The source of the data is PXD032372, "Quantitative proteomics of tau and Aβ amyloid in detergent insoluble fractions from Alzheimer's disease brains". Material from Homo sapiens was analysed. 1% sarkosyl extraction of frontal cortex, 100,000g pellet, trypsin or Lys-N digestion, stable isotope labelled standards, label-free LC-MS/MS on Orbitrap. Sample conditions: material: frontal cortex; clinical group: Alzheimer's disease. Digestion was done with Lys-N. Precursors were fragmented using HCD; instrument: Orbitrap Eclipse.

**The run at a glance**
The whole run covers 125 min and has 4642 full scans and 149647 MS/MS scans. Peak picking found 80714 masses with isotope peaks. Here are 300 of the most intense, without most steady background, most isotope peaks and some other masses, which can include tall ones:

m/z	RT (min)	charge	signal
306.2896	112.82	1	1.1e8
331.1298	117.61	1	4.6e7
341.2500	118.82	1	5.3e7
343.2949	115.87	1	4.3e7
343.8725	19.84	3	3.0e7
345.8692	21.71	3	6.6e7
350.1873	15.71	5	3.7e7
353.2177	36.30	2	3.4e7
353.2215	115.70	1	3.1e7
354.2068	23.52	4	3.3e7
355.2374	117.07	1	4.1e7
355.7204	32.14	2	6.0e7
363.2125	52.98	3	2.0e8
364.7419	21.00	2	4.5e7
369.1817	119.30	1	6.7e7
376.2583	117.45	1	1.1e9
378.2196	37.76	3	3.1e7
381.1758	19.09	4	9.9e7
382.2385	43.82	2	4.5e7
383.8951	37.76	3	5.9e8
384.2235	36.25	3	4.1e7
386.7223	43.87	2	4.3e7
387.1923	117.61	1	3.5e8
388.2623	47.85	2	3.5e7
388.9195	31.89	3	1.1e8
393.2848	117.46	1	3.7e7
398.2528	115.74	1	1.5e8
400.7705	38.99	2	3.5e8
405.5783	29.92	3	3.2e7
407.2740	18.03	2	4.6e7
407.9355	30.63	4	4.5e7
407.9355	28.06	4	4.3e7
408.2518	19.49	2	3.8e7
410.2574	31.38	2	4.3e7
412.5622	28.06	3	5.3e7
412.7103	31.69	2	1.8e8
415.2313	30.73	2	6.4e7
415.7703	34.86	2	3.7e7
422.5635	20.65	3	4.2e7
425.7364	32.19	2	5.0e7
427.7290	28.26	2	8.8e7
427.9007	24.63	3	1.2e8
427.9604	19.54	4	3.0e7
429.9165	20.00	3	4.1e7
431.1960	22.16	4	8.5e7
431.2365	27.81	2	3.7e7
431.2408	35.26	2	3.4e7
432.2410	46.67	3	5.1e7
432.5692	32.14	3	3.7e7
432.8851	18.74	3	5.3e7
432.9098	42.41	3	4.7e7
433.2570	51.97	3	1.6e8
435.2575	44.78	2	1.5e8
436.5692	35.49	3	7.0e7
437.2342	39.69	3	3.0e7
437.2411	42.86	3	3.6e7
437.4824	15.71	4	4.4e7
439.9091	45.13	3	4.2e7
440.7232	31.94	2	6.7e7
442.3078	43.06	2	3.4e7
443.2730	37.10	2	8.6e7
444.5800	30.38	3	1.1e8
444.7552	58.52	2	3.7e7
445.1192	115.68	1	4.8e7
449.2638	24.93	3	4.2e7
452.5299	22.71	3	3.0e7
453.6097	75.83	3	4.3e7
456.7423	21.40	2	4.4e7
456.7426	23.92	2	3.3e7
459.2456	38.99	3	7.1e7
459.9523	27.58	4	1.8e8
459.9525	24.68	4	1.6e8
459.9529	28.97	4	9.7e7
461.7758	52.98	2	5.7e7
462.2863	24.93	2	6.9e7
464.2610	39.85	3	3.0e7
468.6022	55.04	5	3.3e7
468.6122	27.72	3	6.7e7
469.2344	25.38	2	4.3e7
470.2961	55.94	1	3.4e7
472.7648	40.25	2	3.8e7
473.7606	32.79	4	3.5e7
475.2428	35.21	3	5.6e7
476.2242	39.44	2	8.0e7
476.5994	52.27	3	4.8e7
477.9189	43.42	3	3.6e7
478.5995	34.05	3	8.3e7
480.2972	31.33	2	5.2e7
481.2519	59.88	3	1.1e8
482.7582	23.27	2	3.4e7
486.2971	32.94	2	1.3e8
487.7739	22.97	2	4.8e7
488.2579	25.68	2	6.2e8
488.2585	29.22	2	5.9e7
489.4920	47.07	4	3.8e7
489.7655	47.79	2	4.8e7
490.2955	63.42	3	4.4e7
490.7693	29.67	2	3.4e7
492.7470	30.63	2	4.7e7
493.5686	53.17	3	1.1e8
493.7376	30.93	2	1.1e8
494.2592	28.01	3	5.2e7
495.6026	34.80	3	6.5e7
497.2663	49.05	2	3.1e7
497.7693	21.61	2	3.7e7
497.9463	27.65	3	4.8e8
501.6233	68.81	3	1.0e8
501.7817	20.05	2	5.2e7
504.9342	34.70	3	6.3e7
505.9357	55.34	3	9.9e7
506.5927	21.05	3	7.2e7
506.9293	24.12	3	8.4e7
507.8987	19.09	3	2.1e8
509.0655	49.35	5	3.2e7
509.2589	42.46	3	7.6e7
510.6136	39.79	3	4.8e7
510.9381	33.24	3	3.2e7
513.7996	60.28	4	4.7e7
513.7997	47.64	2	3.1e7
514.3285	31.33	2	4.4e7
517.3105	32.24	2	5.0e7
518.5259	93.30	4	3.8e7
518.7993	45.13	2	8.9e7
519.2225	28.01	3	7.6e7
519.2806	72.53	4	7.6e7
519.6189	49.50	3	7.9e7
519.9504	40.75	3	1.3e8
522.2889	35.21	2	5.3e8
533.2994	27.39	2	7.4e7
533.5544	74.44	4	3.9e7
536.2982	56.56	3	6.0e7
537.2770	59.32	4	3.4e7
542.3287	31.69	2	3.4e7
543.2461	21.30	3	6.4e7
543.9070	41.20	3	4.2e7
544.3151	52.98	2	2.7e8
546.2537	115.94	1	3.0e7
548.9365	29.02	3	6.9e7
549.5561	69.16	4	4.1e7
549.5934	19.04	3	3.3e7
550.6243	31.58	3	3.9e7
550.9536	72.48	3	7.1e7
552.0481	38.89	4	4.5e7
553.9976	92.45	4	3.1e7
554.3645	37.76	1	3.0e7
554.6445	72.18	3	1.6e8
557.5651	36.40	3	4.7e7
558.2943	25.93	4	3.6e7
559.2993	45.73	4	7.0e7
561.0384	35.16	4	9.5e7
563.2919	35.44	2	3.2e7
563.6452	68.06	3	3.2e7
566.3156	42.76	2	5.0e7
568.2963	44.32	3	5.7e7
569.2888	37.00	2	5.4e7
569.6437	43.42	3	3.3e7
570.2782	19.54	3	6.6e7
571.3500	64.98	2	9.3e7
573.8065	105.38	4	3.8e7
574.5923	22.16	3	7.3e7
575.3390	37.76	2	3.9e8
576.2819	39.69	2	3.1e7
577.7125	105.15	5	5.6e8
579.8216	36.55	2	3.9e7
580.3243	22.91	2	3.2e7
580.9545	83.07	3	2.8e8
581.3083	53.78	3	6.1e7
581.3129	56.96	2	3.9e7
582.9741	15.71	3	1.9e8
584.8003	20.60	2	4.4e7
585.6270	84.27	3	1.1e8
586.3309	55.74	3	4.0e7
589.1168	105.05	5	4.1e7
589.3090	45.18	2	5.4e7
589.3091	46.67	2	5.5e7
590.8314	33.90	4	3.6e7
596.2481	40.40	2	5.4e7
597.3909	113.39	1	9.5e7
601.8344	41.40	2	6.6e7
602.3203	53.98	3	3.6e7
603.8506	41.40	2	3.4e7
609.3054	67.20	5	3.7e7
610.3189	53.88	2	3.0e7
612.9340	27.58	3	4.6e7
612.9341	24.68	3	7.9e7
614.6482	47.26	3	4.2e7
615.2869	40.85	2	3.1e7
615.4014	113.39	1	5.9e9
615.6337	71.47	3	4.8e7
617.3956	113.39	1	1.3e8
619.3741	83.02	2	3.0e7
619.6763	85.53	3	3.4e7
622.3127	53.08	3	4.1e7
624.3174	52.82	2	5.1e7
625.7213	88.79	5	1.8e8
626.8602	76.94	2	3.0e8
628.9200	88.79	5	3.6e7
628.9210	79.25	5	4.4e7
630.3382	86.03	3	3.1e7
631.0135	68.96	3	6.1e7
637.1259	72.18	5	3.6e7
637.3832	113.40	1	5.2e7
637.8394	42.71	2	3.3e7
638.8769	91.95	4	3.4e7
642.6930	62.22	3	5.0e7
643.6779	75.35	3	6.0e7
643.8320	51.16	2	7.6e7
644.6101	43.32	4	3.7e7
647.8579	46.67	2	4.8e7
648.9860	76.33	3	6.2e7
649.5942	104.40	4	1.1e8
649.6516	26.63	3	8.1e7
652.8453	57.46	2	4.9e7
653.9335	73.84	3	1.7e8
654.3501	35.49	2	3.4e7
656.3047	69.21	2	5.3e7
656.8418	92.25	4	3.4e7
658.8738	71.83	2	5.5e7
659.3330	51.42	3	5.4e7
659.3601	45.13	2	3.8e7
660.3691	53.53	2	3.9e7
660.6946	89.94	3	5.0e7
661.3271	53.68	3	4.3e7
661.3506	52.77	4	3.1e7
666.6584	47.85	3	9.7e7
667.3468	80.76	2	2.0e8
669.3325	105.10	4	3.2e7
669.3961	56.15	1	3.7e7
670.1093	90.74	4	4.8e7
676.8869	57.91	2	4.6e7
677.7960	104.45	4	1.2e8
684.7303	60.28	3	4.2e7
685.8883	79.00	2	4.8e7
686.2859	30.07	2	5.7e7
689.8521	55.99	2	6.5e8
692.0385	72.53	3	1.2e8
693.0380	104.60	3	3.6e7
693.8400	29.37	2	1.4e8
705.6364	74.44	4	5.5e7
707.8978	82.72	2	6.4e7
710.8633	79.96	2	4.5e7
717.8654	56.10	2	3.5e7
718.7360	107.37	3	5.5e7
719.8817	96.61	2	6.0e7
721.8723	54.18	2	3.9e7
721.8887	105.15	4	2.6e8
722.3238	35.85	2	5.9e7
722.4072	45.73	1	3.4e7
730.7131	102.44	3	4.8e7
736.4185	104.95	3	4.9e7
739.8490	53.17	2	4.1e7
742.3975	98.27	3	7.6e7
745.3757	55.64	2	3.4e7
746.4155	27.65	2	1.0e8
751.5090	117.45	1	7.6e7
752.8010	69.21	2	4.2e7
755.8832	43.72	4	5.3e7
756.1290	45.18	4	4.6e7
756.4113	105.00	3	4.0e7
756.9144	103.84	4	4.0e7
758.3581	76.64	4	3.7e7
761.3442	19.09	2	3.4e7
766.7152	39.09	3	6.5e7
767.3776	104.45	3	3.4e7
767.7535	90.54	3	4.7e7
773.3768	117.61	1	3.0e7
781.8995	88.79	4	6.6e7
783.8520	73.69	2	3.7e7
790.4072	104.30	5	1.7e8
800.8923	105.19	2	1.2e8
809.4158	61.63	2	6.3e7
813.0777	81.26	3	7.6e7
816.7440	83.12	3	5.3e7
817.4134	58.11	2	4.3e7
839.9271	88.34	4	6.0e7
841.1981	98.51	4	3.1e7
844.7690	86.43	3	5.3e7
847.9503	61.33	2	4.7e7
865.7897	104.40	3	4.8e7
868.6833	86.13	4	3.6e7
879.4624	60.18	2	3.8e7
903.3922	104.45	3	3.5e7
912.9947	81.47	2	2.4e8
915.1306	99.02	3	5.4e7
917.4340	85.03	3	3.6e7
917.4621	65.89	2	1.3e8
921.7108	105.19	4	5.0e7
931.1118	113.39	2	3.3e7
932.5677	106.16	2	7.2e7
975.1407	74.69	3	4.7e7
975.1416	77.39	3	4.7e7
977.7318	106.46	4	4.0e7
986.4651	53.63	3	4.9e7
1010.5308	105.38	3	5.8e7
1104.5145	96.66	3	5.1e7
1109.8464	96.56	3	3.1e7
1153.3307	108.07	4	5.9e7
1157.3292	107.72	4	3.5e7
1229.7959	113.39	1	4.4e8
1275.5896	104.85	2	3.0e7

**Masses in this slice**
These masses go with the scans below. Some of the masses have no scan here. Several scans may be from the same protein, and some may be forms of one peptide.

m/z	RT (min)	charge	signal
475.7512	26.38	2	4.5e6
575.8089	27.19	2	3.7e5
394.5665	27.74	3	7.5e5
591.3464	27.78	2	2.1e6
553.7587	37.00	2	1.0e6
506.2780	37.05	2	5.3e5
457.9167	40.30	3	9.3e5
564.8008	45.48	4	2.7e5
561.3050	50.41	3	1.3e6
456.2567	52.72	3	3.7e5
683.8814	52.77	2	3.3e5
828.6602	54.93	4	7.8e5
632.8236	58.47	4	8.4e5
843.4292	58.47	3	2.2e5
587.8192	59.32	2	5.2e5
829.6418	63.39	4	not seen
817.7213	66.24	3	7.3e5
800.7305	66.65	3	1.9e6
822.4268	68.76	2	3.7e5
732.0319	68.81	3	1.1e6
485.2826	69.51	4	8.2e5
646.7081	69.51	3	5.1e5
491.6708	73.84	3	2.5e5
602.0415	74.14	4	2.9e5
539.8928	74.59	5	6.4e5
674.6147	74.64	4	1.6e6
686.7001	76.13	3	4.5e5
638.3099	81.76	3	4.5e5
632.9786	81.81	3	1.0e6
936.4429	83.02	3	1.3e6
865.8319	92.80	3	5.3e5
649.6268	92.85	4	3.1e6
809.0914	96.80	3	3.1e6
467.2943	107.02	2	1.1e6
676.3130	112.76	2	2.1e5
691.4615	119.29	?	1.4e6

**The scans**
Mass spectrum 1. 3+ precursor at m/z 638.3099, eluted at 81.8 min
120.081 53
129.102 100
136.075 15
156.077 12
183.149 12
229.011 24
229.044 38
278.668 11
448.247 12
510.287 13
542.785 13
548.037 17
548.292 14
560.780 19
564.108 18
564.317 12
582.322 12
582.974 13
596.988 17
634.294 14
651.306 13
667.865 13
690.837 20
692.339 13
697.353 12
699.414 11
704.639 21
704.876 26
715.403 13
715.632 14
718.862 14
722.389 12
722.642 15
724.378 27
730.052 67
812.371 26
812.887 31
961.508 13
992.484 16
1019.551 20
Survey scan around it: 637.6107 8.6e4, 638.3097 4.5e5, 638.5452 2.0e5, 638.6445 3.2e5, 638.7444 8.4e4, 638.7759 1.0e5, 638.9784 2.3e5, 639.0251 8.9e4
Annotation: y14++ (812.89) | b8 (992.48) | b9++ (560.78) | b10++ (634.29) | b11++ (690.84) | b13++ (812.37) | imm. F (120.08)
Suggested sequence: KC(+57.02)FDVKDVQM(+15.99)LQDAIS
Confidence: probable

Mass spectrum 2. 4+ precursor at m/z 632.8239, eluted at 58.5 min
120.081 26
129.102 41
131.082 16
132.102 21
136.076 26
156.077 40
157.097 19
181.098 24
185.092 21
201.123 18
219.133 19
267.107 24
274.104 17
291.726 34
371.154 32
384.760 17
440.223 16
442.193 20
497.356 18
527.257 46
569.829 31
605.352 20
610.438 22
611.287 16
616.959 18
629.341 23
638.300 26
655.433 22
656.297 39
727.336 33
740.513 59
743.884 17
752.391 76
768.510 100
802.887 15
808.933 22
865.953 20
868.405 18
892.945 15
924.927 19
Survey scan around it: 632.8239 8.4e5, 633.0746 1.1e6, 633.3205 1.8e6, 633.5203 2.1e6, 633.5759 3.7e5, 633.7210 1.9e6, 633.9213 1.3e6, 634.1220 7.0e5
Annotation: y1 (156.08) | y4 (440.22) | y5 (527.26) | y6 (656.30) | y7 (727.34) | b2++ (129.10) | b13++ (752.39) | b14++ (808.93) | b15++ (865.95) | y2-NH3 (267.11) | y17-H2O++ (868.41) | b13-NH3++ (743.88) | int(GV) (157.10) | int(SL) (201.12) | int(ESG) (274.10) | imm. Y (136.08)
Suggested sequence: KKIYQNIQDGSLDLNAAESGVQH
Confidence: probable

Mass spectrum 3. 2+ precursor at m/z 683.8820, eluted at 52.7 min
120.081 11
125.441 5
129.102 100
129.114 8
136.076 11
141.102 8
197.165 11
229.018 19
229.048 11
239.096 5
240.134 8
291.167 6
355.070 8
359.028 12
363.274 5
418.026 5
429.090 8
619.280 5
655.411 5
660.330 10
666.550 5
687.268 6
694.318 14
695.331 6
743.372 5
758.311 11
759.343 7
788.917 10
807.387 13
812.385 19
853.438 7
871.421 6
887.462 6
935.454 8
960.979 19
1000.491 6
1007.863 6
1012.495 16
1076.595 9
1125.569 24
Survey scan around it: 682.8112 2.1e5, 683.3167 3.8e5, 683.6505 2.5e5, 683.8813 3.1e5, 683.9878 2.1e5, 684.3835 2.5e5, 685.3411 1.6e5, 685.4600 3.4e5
Annotation: y3 (291.17) | y8 (812.39) | y10 (1012.50) | y11 (1125.57) | b10 (1076.60) | imm. F (120.08)
Suggested sequence: KIISIFSGTEKGS
Confidence: probable

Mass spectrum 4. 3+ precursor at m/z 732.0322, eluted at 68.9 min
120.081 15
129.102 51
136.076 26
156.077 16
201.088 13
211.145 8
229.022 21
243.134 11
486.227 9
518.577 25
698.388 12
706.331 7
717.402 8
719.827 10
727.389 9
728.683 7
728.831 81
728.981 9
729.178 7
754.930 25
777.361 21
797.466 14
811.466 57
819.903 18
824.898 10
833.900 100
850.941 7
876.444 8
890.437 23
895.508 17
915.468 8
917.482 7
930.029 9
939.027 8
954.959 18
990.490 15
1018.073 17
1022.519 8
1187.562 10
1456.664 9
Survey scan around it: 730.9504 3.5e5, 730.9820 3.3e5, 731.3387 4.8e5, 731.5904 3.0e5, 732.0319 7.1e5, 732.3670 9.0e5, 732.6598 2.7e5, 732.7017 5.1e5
Annotation: b12 (1187.56) | b15 (1456.66) | b15++ (728.83) | b16++ (777.36) | b17++ (833.90) | b18++ (890.44) | b19++ (954.96) | b20++ (990.49) | b15-H2O++ (719.83) | b17-H2O++ (824.90)
Suggested sequence: KASEAKEGEEAGPGDPLLEAVP
Confidence: probable

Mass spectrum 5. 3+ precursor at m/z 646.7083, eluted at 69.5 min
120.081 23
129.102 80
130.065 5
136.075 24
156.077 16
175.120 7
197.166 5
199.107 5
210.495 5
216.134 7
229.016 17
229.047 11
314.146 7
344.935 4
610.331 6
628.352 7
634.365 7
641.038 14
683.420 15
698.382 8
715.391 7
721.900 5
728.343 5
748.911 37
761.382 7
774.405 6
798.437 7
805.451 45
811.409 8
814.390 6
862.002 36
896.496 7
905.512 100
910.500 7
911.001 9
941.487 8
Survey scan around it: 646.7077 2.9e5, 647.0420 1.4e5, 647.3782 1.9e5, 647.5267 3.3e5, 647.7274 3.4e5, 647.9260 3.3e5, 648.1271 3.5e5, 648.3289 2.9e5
Annotation: y1 (175.12) | y6 (683.42) | y7 (798.44) | y11++ (634.37) | y12++ (698.38) | y13++ (748.91) | y14++ (805.45) | y15++ (862.00) | y16++ (905.51) | b2 (216.13) | b11++ (628.35) | y16-H2O++ (896.50) | b2-NH3 (199.11) | prec-NH3+++ (641.04)
Suggested sequence: KSLLTQLRAEDLNIAPR
Confidence: secure

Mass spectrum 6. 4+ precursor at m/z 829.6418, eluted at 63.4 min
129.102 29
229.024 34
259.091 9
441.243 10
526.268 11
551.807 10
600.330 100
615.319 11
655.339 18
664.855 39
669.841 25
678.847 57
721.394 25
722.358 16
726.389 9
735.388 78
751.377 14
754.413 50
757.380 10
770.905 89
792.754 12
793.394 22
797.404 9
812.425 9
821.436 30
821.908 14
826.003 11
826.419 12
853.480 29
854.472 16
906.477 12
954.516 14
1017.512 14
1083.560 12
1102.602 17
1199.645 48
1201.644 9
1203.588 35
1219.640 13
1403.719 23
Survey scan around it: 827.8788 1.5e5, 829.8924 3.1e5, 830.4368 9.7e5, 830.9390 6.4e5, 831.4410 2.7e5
Annotation: y6 (722.36) | y7 (793.39) | y8 (906.48) | y10 (1102.60) | y10++ (551.81) | y11 (1199.65) | y11++ (600.33) | b7 (655.34) | b8 (754.41) | b9 (853.48) | b10 (954.52) | b11 (1083.56)
Suggested sequence: KGTEAPAVVTEEEDDDEETAPPVIAPRPDHT
Confidence: probable

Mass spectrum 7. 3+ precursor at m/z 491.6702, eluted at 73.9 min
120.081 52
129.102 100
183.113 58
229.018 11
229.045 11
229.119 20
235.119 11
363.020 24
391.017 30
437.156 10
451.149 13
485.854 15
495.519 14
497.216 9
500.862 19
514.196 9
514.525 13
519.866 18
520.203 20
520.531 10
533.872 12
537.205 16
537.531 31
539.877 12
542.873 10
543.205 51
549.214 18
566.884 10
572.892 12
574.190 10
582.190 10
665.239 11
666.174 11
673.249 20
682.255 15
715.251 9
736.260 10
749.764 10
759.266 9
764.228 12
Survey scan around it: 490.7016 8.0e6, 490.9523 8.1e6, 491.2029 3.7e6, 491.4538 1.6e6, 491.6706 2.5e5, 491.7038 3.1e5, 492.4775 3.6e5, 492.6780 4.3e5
Annotation: no ion series assigned
Suggested sequence: unidentified

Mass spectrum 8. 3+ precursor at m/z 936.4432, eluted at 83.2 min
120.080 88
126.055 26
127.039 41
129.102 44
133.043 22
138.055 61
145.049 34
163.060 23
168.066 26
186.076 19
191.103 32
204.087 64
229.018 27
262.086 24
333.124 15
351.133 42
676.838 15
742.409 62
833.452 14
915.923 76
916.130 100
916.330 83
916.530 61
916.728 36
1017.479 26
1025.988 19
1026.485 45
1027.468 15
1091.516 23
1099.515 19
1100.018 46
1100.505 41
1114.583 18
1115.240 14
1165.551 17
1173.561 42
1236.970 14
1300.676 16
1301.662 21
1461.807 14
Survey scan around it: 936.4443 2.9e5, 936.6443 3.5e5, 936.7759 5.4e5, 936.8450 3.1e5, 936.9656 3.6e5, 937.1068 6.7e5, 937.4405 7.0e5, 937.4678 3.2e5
Annotation: no ion series assigned
Suggested sequence: not identified

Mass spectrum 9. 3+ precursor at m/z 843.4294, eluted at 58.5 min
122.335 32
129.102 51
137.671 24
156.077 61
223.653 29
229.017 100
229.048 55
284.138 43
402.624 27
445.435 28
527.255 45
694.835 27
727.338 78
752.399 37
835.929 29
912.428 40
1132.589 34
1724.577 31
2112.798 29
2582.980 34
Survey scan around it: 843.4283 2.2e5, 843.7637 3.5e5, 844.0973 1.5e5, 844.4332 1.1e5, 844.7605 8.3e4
The same neutral mass as scan 2, at another charge and at about the same time. Recurring here: scan 2's b2++, b13++, y1, y5 and y7.
Annotation: y1 (156.08) | y2 (284.14) | y5 (527.26) | y7 (727.34) | y9 (912.43) | b2++ (129.10) | b13++ (752.40)
Suggested sequence: KKIYQNIQDGSLDLNAAESGVQH
Confidence: probable

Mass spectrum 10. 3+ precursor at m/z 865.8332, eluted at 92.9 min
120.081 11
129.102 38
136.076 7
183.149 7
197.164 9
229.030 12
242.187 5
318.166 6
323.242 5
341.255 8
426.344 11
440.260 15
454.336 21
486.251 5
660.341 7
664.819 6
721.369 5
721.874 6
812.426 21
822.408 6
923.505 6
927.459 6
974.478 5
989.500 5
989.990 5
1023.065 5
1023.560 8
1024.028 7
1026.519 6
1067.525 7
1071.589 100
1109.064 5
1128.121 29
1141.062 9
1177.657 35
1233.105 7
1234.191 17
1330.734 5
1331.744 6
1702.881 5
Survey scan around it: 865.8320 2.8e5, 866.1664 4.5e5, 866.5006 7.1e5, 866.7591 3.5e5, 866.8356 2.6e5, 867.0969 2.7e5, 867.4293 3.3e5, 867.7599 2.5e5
Annotation: y4 (440.26) | y8 (812.43) | y9 (927.46) | y10 (1026.52) | y19++ (1023.07) | y20++ (1071.59) | y21++ (1128.12) | y22++ (1177.66) | y23++ (1234.19) | b2 (242.19) | b3 (341.26) | b4 (454.34) | b3-H2O (323.24) | a4 (426.34) | imm. Y (136.08) | y19++ isotope (1023.56)
Suggested sequence: KLVLPSLISSRIYVVDVGSEPRAP
Confidence: probable

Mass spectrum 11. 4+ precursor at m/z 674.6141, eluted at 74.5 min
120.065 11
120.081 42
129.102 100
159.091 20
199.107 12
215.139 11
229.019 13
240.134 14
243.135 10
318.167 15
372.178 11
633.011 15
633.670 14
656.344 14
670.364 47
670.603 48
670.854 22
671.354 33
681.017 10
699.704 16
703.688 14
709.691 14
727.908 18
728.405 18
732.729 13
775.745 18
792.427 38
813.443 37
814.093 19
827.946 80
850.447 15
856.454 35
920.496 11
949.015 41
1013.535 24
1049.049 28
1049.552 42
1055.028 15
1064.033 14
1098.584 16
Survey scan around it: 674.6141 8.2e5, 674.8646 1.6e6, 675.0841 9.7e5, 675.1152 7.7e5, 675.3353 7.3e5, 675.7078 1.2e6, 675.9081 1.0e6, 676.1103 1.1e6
Annotation: y11++ (671.35) | y12++ (727.91) | y13++ (792.43) | y14++ (827.95) | y16++ (920.50) | y17++ (949.02) | y17+++ (633.01) | y18++ (1013.54) | y19++ (1049.05) | y19+++ (699.70) | y20++ (1098.58) | y20+++ (732.73) | y21+++ (775.75) | y22+++ (813.44) | b6 (670.36) | b8 (856.45) | b2-H2O (240.13) | int(EL-CO) (215.14) | int(EL) (243.14) | int(ELE) (372.18) | y12++ isotope (728.41) | y19++ isotope (1049.55)
Suggested sequence: KELEVAEGGKAELERLQAEAQQLR
Confidence: probable

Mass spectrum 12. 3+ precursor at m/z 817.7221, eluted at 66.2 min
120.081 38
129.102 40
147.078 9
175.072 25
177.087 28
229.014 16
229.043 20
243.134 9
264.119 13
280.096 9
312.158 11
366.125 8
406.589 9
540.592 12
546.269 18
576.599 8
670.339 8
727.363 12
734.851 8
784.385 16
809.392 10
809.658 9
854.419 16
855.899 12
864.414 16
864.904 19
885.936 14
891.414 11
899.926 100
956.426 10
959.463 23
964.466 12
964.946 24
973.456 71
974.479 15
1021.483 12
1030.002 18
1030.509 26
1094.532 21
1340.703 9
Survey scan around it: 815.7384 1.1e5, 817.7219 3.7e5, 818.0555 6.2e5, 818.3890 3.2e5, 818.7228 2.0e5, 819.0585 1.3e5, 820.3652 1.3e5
Annotation: y2 (177.09) | y3 (264.12) | b11++ (670.34) | b12++ (727.36) | b13++ (784.39) | b14++ (864.41) | b15++ (899.93) | b16++ (973.46) | b17++ (1030.00) | b18++ (1094.53) | b14-NH3++ (855.90) | b15-NH3++ (891.41) | b16-H2O++ (964.47) | b16-NH3++ (964.95) | b17-NH3++ (1021.48) | int(SS-CO) (147.08) | int(SS) (175.07) | int(LE) (243.13) | imm. F (120.08) | b17++ isotope (1030.51)
Suggested sequence: KEQGQNLARQWNNC(+57.02)AFLESSA
Confidence: probable

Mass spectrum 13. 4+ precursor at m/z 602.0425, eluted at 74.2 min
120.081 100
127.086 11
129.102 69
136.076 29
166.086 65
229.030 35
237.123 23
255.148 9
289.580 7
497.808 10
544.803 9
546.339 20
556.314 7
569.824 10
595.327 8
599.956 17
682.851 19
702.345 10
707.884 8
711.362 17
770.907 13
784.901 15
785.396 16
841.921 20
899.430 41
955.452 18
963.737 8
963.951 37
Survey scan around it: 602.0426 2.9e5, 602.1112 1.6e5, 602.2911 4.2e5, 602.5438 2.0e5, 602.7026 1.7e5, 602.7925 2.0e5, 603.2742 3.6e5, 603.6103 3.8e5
Annotation: y1 (166.09) | y2 (237.12) | b11++ (682.85) | b12++ (711.36) | b13++ (784.90) | b14++ (841.92) | b15++ (899.43) | b15+++ (599.96) | b16++ (963.95) | imm. F (120.08) | imm. Y (136.08) | b13++ isotope (785.40)
Suggested sequence: KIKTADRQYMEGFNDELEAF
Confidence: probable

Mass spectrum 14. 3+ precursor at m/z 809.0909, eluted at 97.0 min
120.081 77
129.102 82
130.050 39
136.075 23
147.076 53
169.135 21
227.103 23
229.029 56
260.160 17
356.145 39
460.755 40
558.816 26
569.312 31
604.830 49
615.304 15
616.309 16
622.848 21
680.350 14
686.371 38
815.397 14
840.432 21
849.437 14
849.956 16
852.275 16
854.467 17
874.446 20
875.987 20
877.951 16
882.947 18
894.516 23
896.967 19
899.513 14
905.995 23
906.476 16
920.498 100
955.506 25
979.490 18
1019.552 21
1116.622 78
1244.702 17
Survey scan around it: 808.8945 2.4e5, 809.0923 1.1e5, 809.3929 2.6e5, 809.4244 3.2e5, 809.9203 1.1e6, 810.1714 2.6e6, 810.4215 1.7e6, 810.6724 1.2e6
Annotation: y1 (147.08) | y2 (260.16) | y5 (615.30) | b9 (894.52) | b16++ (849.44) | b17++ (906.00) | y1-NH3 (130.05) | b16-H2O++ (840.43) | b17-H2O++ (896.97) | int(PEE) (356.15) | imm. Y (136.08)
Suggested sequence: KRLGPGGLDPVEVYESLPEELQ
Confidence: uncertain
Another precursor seems to contribute: KSEVEIPATVTAFVFEEDGAPVPALRQHAQ, charge 4, m/z 809.92; its peaks: b6 (686.37) | b8 (854.47) | b9 (955.51) | y10 (1116.62)

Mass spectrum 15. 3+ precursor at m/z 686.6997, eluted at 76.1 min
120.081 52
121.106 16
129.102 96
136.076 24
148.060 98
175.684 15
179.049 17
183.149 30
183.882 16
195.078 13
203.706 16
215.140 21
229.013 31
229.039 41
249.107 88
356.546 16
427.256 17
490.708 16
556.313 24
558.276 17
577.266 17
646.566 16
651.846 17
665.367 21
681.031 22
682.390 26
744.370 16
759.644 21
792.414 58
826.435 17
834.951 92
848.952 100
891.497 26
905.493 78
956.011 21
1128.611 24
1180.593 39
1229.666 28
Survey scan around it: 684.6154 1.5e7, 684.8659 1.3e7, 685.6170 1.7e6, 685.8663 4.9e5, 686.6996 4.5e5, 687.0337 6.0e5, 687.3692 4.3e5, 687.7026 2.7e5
Annotation: y1 (148.06) | y2 (249.11) | y10 (1180.59) | b7 (682.39) | b15++ (792.41) | b16++ (848.95) | b17++ (905.49) | b18++ (956.01) | b3-H2O++ (120.08) | b7-NH3 (665.37) | prec-NH3+++ (681.03) | int(LT) (215.14)
Suggested sequence: KGAPLNTPVTEDRFGILTE
Confidence: probable

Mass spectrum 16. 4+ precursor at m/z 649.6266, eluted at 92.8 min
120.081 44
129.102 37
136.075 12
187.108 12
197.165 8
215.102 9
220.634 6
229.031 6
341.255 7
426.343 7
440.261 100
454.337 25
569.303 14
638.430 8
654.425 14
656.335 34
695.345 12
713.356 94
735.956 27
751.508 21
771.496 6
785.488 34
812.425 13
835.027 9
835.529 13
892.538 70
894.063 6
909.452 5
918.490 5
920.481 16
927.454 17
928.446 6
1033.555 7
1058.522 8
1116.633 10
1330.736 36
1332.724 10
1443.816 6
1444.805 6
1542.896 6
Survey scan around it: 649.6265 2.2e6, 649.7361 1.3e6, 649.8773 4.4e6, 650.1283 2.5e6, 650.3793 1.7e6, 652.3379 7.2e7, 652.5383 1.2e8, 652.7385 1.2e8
Same neutral mass as scan 10, in a different charge state and at about the same time. Shared peaks include scan 10's b3, b4, y4, y8 and y9.
Annotation: y2 (187.11) | y4 (440.26) | y4++ (220.63) | y5 (569.30) | y6 (656.34) | y7 (713.36) | y8 (812.43) | y9 (927.45) | b3 (341.26) | b4 (454.34) | b6 (638.43) | b7 (751.51) | b12++ (654.43) | b13++ (735.96) | b14++ (785.49) | b15++ (835.03) | b16++ (892.54) | y7-H2O (695.35) | a4 (426.34) | int(VD) (215.10) | imm. Y (136.08) | b15++ isotope (835.53)
Suggested sequence: KLVLPSLISSRIYVVDVGSEPRAP
Confidence: secure

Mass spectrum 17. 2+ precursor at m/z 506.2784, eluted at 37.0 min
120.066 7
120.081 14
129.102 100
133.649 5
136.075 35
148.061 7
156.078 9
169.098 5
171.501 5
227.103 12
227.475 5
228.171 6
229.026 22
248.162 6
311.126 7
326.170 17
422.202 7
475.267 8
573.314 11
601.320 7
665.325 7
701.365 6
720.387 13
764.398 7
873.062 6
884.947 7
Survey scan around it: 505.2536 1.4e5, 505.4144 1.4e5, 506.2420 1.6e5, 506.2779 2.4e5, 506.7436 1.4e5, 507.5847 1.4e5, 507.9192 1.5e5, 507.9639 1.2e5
Annotation: y1 (120.07) | y2 (248.16) | y5 (573.31) | y6 (720.39) | b5 (665.33) | b6 (764.40) | b3-NH3 (422.20) | int(PEV) (326.17) | imm. F (120.08) | imm. Y (136.08)
Suggested sequence: KYFPEVKT
Confidence: secure

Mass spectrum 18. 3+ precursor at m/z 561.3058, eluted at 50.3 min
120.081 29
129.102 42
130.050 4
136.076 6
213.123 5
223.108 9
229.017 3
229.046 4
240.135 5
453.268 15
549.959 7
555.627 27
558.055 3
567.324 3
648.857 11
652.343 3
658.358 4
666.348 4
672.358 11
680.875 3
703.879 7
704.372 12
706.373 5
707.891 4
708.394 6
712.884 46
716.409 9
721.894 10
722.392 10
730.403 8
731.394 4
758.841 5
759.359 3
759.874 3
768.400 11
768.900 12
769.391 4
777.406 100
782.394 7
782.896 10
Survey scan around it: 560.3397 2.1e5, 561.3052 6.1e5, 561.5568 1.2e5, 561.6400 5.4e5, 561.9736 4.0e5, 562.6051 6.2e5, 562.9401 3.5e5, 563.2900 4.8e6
Annotation: y2 (223.11) | y8++ (453.27) | y10++ (567.32) | y11++ (648.86) | y12++ (712.88) | y13++ (777.41) | b11++ (680.88) | b12++ (730.40) | y12-H2O++ (703.88) | y12-NH3++ (704.37) | y13-H2O++ (768.40) | y13-NH3++ (768.90) | b2-H2O (240.14) | b6-H2O (759.36) | b11-NH3++ (672.36) | b12-NH3++ (721.89) | prec-NH3+++ (555.63) | imm. F (120.08) | imm. Y (136.08) | b12-NH3++ isotope (722.39)
Suggested sequence: KEQYIDRTRVAVFG
Confidence: secure

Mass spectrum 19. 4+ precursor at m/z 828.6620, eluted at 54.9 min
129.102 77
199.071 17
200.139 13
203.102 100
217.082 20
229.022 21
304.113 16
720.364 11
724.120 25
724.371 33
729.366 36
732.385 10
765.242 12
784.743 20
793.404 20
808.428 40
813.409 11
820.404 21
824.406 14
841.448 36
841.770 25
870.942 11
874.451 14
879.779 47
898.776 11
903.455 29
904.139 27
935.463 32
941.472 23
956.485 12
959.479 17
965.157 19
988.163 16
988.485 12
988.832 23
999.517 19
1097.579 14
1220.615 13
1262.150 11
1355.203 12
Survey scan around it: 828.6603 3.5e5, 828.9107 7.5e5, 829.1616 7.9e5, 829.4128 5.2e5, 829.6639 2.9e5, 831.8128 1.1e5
Annotation: y2 (203.10) | b2 (200.14) | b10 (1097.58) | b14++ (729.37) | b17++ (870.94) | b18++ (935.46) | b19++ (999.52) | b23+++ (784.74) | b24+++ (808.43) | b25+++ (841.45) | b26+++ (879.78) | b27+++ (903.46) | b28+++ (941.47) | b29+++ (965.16) | b14-H2O++ (720.36) | prec-NH3++++ (824.41) | int(SE-H2O) (199.07) | int(SE) (217.08) | int(DST) (304.11)
Suggested sequence: KAPTTVEDRVGDSTPVSEKPVSAAVDANASESP
Confidence: probable

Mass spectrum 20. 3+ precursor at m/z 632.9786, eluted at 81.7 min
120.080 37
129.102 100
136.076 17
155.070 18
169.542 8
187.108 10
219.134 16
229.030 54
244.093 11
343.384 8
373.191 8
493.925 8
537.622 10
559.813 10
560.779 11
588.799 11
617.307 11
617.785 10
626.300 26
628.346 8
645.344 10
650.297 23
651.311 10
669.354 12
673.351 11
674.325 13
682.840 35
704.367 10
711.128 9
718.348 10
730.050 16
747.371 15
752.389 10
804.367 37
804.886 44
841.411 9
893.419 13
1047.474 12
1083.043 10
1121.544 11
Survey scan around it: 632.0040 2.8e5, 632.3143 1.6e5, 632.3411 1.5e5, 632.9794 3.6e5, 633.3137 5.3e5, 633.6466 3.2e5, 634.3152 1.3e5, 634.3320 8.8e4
Relative to scan 1, this peptide measures about 15.99 Da lighter. Shared peaks include scan 1's b9++. Shifted by that mass, divided by the ion's charge: scan 1's b10++ to 626.30, b11++ to 682.84.
Annotation: y2 (219.13) | b5 (650.30) | b7 (893.42) | b9++ (560.78) | b10++ (626.30) | b11++ (682.84) | b10-NH3++ (617.79) | b11-NH3++ (674.33) | int(QML) (373.19) | imm. F (120.08)
Suggested sequence: KC(+57.02)FDVKDVQMLQDAIS
Confidence: secure

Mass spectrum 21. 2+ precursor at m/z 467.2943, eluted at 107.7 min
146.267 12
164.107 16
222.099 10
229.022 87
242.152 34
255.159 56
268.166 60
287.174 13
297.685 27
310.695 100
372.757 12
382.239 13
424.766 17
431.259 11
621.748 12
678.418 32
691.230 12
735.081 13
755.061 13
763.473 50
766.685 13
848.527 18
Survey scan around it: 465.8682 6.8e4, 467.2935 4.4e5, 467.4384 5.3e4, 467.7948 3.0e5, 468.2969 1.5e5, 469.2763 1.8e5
Annotation: no ion series assigned
Suggested sequence: no peptide assigned

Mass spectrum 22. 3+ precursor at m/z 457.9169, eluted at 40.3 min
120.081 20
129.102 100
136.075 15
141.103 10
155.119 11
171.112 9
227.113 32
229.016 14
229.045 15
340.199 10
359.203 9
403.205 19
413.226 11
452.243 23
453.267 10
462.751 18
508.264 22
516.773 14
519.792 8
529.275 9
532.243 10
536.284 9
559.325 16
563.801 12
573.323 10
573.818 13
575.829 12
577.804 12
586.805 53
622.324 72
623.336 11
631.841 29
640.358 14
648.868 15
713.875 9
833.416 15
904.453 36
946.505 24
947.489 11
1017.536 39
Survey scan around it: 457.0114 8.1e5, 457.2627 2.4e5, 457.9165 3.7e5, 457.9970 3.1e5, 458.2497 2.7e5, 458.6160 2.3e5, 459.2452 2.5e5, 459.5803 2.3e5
Annotation: y2 (227.11) | y3 (340.20) | y8++ (462.75) | y9++ (536.28) | y10++ (586.81) | y11++ (622.32) | b9++ (516.77) | b10++ (573.32) | y10-H2O++ (577.80) | b9-NH3++ (508.26) | prec-NH3+++ (452.24) | imm. F (120.08)
Suggested sequence: KATFERGLELHA
Confidence: secure

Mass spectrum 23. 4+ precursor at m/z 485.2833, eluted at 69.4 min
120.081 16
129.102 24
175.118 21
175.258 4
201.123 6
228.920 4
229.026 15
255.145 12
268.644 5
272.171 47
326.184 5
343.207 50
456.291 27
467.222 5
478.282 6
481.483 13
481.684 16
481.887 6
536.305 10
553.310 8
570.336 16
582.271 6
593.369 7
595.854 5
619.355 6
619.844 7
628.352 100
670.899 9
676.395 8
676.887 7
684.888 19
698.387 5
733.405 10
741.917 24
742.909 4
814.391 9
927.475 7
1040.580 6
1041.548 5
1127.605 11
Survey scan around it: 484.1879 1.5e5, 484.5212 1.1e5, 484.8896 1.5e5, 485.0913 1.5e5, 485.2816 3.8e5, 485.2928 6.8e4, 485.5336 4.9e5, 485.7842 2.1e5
Same neutral mass as scan 5, at another charge and at about the same time. Shared peaks include scan 5's b11++, y1 and y12++.
Annotation: y1 (175.12) | y2 (272.17) | y3 (343.21) | y4 (456.29) | y5 (570.34) | y8 (927.48) | y12++ (698.39) | b11++ (628.35) | b12++ (684.89) | b13++ (741.92) | y2-NH3 (255.15) | y3-NH3 (326.18) | y5-NH3 (553.31) | b11-H2O++ (619.36) | b11-NH3++ (619.84) | b13-NH3++ (733.41) | int(SL) (201.12)
Suggested sequence: KSLLTQLRAEDLNIAPR
Confidence: secure

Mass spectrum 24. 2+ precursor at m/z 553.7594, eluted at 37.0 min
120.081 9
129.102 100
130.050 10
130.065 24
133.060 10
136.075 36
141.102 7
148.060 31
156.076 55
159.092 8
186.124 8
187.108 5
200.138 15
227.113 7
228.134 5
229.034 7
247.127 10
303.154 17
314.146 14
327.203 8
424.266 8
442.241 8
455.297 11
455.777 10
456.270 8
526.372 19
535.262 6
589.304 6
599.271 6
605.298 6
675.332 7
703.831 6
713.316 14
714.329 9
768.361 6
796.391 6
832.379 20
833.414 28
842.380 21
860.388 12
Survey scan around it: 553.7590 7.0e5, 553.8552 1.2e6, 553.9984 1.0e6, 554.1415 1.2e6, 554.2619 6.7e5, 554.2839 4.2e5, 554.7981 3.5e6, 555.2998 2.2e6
Annotation: y1 (148.06) | y2 (247.13) | b8 (860.39) | y1-H2O (130.05) | b8-H2O (842.38) | imm. W (159.09)
Suggested sequence: KNEGGTWSVE
Confidence: uncertain

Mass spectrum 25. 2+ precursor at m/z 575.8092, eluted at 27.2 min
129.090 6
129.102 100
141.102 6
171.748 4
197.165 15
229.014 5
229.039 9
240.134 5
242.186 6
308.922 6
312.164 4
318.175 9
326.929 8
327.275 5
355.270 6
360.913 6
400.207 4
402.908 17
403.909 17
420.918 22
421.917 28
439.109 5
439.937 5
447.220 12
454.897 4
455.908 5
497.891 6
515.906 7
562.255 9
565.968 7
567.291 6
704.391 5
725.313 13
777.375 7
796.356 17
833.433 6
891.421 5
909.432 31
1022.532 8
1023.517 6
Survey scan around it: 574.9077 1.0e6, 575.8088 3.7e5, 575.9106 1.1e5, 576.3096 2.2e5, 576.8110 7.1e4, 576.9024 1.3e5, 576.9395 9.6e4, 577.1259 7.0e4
Annotation: y3 (318.18) | y4 (447.22) | y5 (562.26) | y6 (725.31) | y7 (796.36) | y8 (909.43) | y9 (1022.53) | b2 (242.19) | b3 (355.27) | b6 (704.39) | b7 (833.43) | y8-H2O (891.42) | a3 (327.28) | prec-NH3++ (567.29)
Suggested sequence: KILAYDEKGN
Confidence: secure

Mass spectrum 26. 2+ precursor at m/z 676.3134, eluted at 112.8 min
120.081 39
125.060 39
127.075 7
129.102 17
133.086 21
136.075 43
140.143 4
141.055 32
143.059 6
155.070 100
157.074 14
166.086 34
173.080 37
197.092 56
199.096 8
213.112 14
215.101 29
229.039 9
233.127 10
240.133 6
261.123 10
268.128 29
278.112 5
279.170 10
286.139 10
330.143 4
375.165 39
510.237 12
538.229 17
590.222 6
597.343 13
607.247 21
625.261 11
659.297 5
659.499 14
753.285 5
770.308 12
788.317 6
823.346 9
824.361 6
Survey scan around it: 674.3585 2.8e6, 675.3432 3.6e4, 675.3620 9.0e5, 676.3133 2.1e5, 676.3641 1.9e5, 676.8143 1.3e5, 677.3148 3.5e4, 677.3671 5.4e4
Annotation: y1 (166.09) | y2 (279.17) | b2 (215.10) | b3 (286.14) | b7 (823.35) | b2-H2O (197.09) | b3-H2O (268.13) | int(PYN) (375.17) | int(PYNY) (538.23) | int(PYNYS) (625.26) | int(PYNYSY) (788.32) | imm. F (120.08) | imm. Y (136.08)
Suggested sequence: (+42.01)-ATAPYNYSYIF
Confidence: probable

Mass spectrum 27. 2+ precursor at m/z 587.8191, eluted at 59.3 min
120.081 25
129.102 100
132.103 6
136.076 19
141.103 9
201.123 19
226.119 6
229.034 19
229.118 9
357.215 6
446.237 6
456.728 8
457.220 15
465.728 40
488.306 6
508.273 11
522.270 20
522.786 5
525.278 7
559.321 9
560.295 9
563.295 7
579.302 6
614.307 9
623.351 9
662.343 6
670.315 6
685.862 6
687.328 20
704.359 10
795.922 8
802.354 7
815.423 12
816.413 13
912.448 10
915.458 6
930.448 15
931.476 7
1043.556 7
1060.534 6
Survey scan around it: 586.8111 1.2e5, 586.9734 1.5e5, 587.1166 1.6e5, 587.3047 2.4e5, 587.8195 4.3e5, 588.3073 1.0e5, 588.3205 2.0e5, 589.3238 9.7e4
Annotation: y1 (132.10) | y4 (488.31) | b6 (687.33) | b7 (815.42) | b8 (930.45) | b8++ (465.73) | b9++ (522.27) | b2-H2O (226.12) | b8-H2O++ (456.73) | b8-NH3++ (457.22) | prec-NH3++ (579.30)
Suggested sequence: KDNDTLKDLL
Confidence: probable

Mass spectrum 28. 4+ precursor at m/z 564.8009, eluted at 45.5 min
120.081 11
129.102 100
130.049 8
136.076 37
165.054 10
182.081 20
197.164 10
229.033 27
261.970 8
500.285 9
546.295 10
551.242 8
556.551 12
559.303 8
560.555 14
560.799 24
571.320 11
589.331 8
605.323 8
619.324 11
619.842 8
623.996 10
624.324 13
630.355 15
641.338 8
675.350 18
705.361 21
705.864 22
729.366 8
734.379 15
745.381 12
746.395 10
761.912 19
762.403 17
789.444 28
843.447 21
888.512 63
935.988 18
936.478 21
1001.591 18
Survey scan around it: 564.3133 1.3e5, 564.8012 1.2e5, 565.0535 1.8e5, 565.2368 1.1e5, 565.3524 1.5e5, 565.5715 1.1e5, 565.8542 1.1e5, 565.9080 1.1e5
Annotation: y6 (630.36) | y12++ (641.34) | y13++ (705.36) | y14++ (761.91) | y15++ (843.45) | y16+++ (605.32) | y17++ (935.99) | y17+++ (624.32) | b6 (571.32) | b7 (734.38) | b14++ (745.38) | b17+++ (624.00) | prec-NH3++++ (560.56) | imm. Y (136.08) | y13++ isotope (705.86)
Suggested sequence: KGSIGQYIQDRSVGHSRIPSA
Confidence: probable

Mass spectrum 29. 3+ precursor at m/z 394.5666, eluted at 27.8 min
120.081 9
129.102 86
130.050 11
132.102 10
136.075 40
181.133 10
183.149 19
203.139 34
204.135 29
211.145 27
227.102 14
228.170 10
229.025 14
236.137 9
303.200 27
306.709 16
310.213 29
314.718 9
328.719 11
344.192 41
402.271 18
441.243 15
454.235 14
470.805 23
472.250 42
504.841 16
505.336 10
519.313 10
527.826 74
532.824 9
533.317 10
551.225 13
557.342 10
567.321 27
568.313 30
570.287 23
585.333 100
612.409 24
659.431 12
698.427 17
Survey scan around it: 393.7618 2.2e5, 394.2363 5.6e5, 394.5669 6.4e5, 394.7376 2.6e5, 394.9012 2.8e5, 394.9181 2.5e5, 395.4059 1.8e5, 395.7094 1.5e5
Annotation: y2 (204.14) | y3 (303.20) | y4 (402.27) | y6 (612.41) | y6++ (306.71) | b3 (344.19) | b4 (441.24) | b5 (570.29) | int(PLV) (310.21)
Suggested sequence: KSQPEPLVVKG
Confidence: secure

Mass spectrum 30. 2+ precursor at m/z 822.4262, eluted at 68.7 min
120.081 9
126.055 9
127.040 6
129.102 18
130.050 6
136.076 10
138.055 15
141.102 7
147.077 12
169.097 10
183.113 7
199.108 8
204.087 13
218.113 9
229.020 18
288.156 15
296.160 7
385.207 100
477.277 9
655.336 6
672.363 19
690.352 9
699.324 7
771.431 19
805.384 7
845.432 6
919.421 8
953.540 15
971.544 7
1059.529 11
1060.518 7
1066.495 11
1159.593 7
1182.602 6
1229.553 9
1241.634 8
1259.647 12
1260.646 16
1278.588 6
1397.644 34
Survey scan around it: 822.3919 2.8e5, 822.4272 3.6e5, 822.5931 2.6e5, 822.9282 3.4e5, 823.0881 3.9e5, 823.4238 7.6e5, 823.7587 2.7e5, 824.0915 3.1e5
Annotation: y3 (288.16) | y4 (385.21) | b9 (845.43) | b11 (1059.53) | b13 (1259.65) | b2-NH3 (183.11) | b13-H2O (1241.63) | int(TPP) (296.16) | b13 isotope (1260.65)
Suggested sequence: KADAASSLTVDVTPPTA
Confidence: probable

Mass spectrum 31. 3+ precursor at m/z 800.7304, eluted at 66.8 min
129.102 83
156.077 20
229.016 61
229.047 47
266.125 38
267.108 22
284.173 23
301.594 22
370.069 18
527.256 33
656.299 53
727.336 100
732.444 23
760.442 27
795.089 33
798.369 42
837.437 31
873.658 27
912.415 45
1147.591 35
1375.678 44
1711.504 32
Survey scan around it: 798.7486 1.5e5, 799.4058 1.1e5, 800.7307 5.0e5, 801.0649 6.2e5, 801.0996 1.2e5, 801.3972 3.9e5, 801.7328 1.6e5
Compared with scan 9, this peptide measures about 128.10 Da lighter. The peaks in common include scan 9's y1, y5, y7 and y9.
Annotation: y1 (156.08) | y5 (527.26) | y6 (656.30) | y7 (727.34) | y8 (798.37) | y9 (912.42) | b6 (760.44) | b10 (1147.59) | b12 (1375.68) | b15++ (837.44) | y2-H2O (266.13) | y2-NH3 (267.11) | a6 (732.44)
Suggested sequence: KIYQNIQDGSLDLNAAESGVQH
Confidence: probable

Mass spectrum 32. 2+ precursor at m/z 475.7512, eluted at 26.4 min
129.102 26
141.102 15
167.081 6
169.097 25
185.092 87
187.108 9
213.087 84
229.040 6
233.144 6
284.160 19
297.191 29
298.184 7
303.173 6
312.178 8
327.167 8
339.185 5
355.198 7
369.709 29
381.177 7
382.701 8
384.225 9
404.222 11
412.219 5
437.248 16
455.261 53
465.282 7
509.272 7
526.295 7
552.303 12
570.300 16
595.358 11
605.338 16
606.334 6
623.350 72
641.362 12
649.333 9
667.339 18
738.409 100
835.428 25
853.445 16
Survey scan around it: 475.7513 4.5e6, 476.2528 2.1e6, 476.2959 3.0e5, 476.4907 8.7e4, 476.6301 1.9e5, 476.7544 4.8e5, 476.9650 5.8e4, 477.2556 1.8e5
Annotation: y2 (187.11) | y3 (284.16) | y4 (355.20) | y7 (641.36) | y8 (738.41) | y8++ (369.71) | y9 (853.45) | b2 (213.09) | b4 (381.18) | b5 (509.27) | b7 (667.34) | b8++ (382.70) | b9 (835.43) | y2-H2O (169.10) | y7-H2O (623.35) | y7-H2O++ (312.18) | b7-H2O (649.33) | a2 (185.09) | int(PAK) (297.19) | int(SAPA) (327.17) | int(PAKS) (384.23) | int(DPAK) (412.22) | int(PAKSA) (455.26)
Suggested sequence: PDPAKSAPAP
Confidence: secure

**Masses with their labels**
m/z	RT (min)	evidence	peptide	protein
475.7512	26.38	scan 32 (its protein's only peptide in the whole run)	PDPAKSAPAP	H2BC9 (or a close relative) (rests on one peptide)
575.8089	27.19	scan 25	KILAYDEKGN	DPP6
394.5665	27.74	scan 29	KSQPEPLVVKG	SELENBP1
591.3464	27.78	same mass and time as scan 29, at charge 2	KSQPEPLVVKG	SELENBP1
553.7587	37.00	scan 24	KNEGGTWSVE (uncertain)	SELENBP1, if the peptide is right
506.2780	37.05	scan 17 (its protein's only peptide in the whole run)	KYFPEVKT	GAD1 (rests on one peptide)
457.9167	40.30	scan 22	KATFERGLELHA	ETFDH
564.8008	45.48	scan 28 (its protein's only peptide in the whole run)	KGSIGQYIQDRSVGHSRIPSA	CYLD (rests on one peptide)
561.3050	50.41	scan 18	KEQYIDRTRVAVFG	DPP6
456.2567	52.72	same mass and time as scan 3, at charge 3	KIISIFSGTEKGS	PAK2
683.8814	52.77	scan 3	KIISIFSGTEKGS	PAK2
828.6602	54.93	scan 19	KAPTTVEDRVGDSTPVSEKPVSAAVDANASESP	GORASP2
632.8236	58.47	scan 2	KKIYQNIQDGSLDLNAAESGVQH	RAB14
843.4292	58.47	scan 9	KKIYQNIQDGSLDLNAAESGVQH	RAB14
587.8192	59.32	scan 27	KDNDTLKDLL	GORASP2
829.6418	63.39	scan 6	KGTEAPAVVTEEEDDDEETAPPVIAPRPDHT	PAK2
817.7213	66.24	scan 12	KEQGQNLARQWNNC(+57.02)AFLESSA	RAP1B (or a close relative)
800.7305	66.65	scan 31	KIYQNIQDGSLDLNAAESGVQH	RAB14
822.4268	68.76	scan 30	KADAASSLTVDVTPPTA	GORASP2
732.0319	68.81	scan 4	KASEAKEGEEAGPGDPLLEAVP	CDC37
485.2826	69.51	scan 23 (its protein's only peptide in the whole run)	KSLLTQLRAEDLNIAPR	ADO (rests on one peptide)
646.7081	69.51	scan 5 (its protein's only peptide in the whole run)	KSLLTQLRAEDLNIAPR	ADO (rests on one peptide)
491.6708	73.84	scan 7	unknown	-
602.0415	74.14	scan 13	KIKTADRQYMEGFNDELEAF	CDC37
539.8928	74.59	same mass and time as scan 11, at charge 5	KELEVAEGGKAELERLQAEAQQLR	CDC37
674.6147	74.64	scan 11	KELEVAEGGKAELERLQAEAQQLR	CDC37
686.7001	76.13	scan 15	KGAPLNTPVTEDRFGILTE	ETFDH
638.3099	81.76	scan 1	KC(+57.02)FDVKDVQM(+15.99)LQDAIS	CDC37
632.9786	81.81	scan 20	KC(+57.02)FDVKDVQMLQDAIS	CDC37
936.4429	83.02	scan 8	unknown	-
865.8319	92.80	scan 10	KLVLPSLISSRIYVVDVGSEPRAP	SELENBP1
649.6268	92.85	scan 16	KLVLPSLISSRIYVVDVGSEPRAP	SELENBP1
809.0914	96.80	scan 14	KRLGPGGLDPVEVYESLPEELQ (uncertain)	CDC37, if the peptide is right
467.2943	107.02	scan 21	unknown	-
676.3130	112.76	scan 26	(+42.01)-ATAPYNYSYIF	RAB14
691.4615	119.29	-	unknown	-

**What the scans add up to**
- Scans 1, 4, 11, 13 and 20: 4 peptides of Hsp90 co-chaperone Cdc37 (CDC37, Q16543). These scans cover residues 69-92, 240-259, 307-322 and 347-368 of its 378 residues. Scan 14 may belong here too.
- Scans 2, 9, 26 and 31: 3 peptides of Ras-related protein Rab-14 (RAB14, P61106). These scans cover residues 2-12 and 170-192 of its 215 residues.
- Scans 3 and 6: 2 peptides of Serine/threonine-protein kinase PAK 2 (PAK2, Q13177). These scans cover residues 52-64 and 160-190 of its 524 residues.
- Scans 10, 16 and 29: 2 peptides of Methanethiol oxidase (SELENBP1, Q13228). These scans cover residues 93-116 and 370-380 of its 472 residues. Scan 24 may belong here too.
- Scans 15 and 22: 2 peptides of Electron transfer flavoprotein-ubiquinone oxidoreductase, mitochondrial (ETFDH, Q16134). These scans cover residues 134-152 and 228-239 of its 617 residues.
- Scans 18 and 25: 2 peptides of A-type potassium channel modulatory protein DPP6 (DPP6, P42658). These scans cover residues 489-498 and 697-710 of its 865 residues.
- Scans 19, 27 and 30: 3 peptides of Golgi reassembly-stacking protein 2 (GORASP2, Q9H8Y8). These scans cover residues 50-59 and 403-452 of its 452 residues.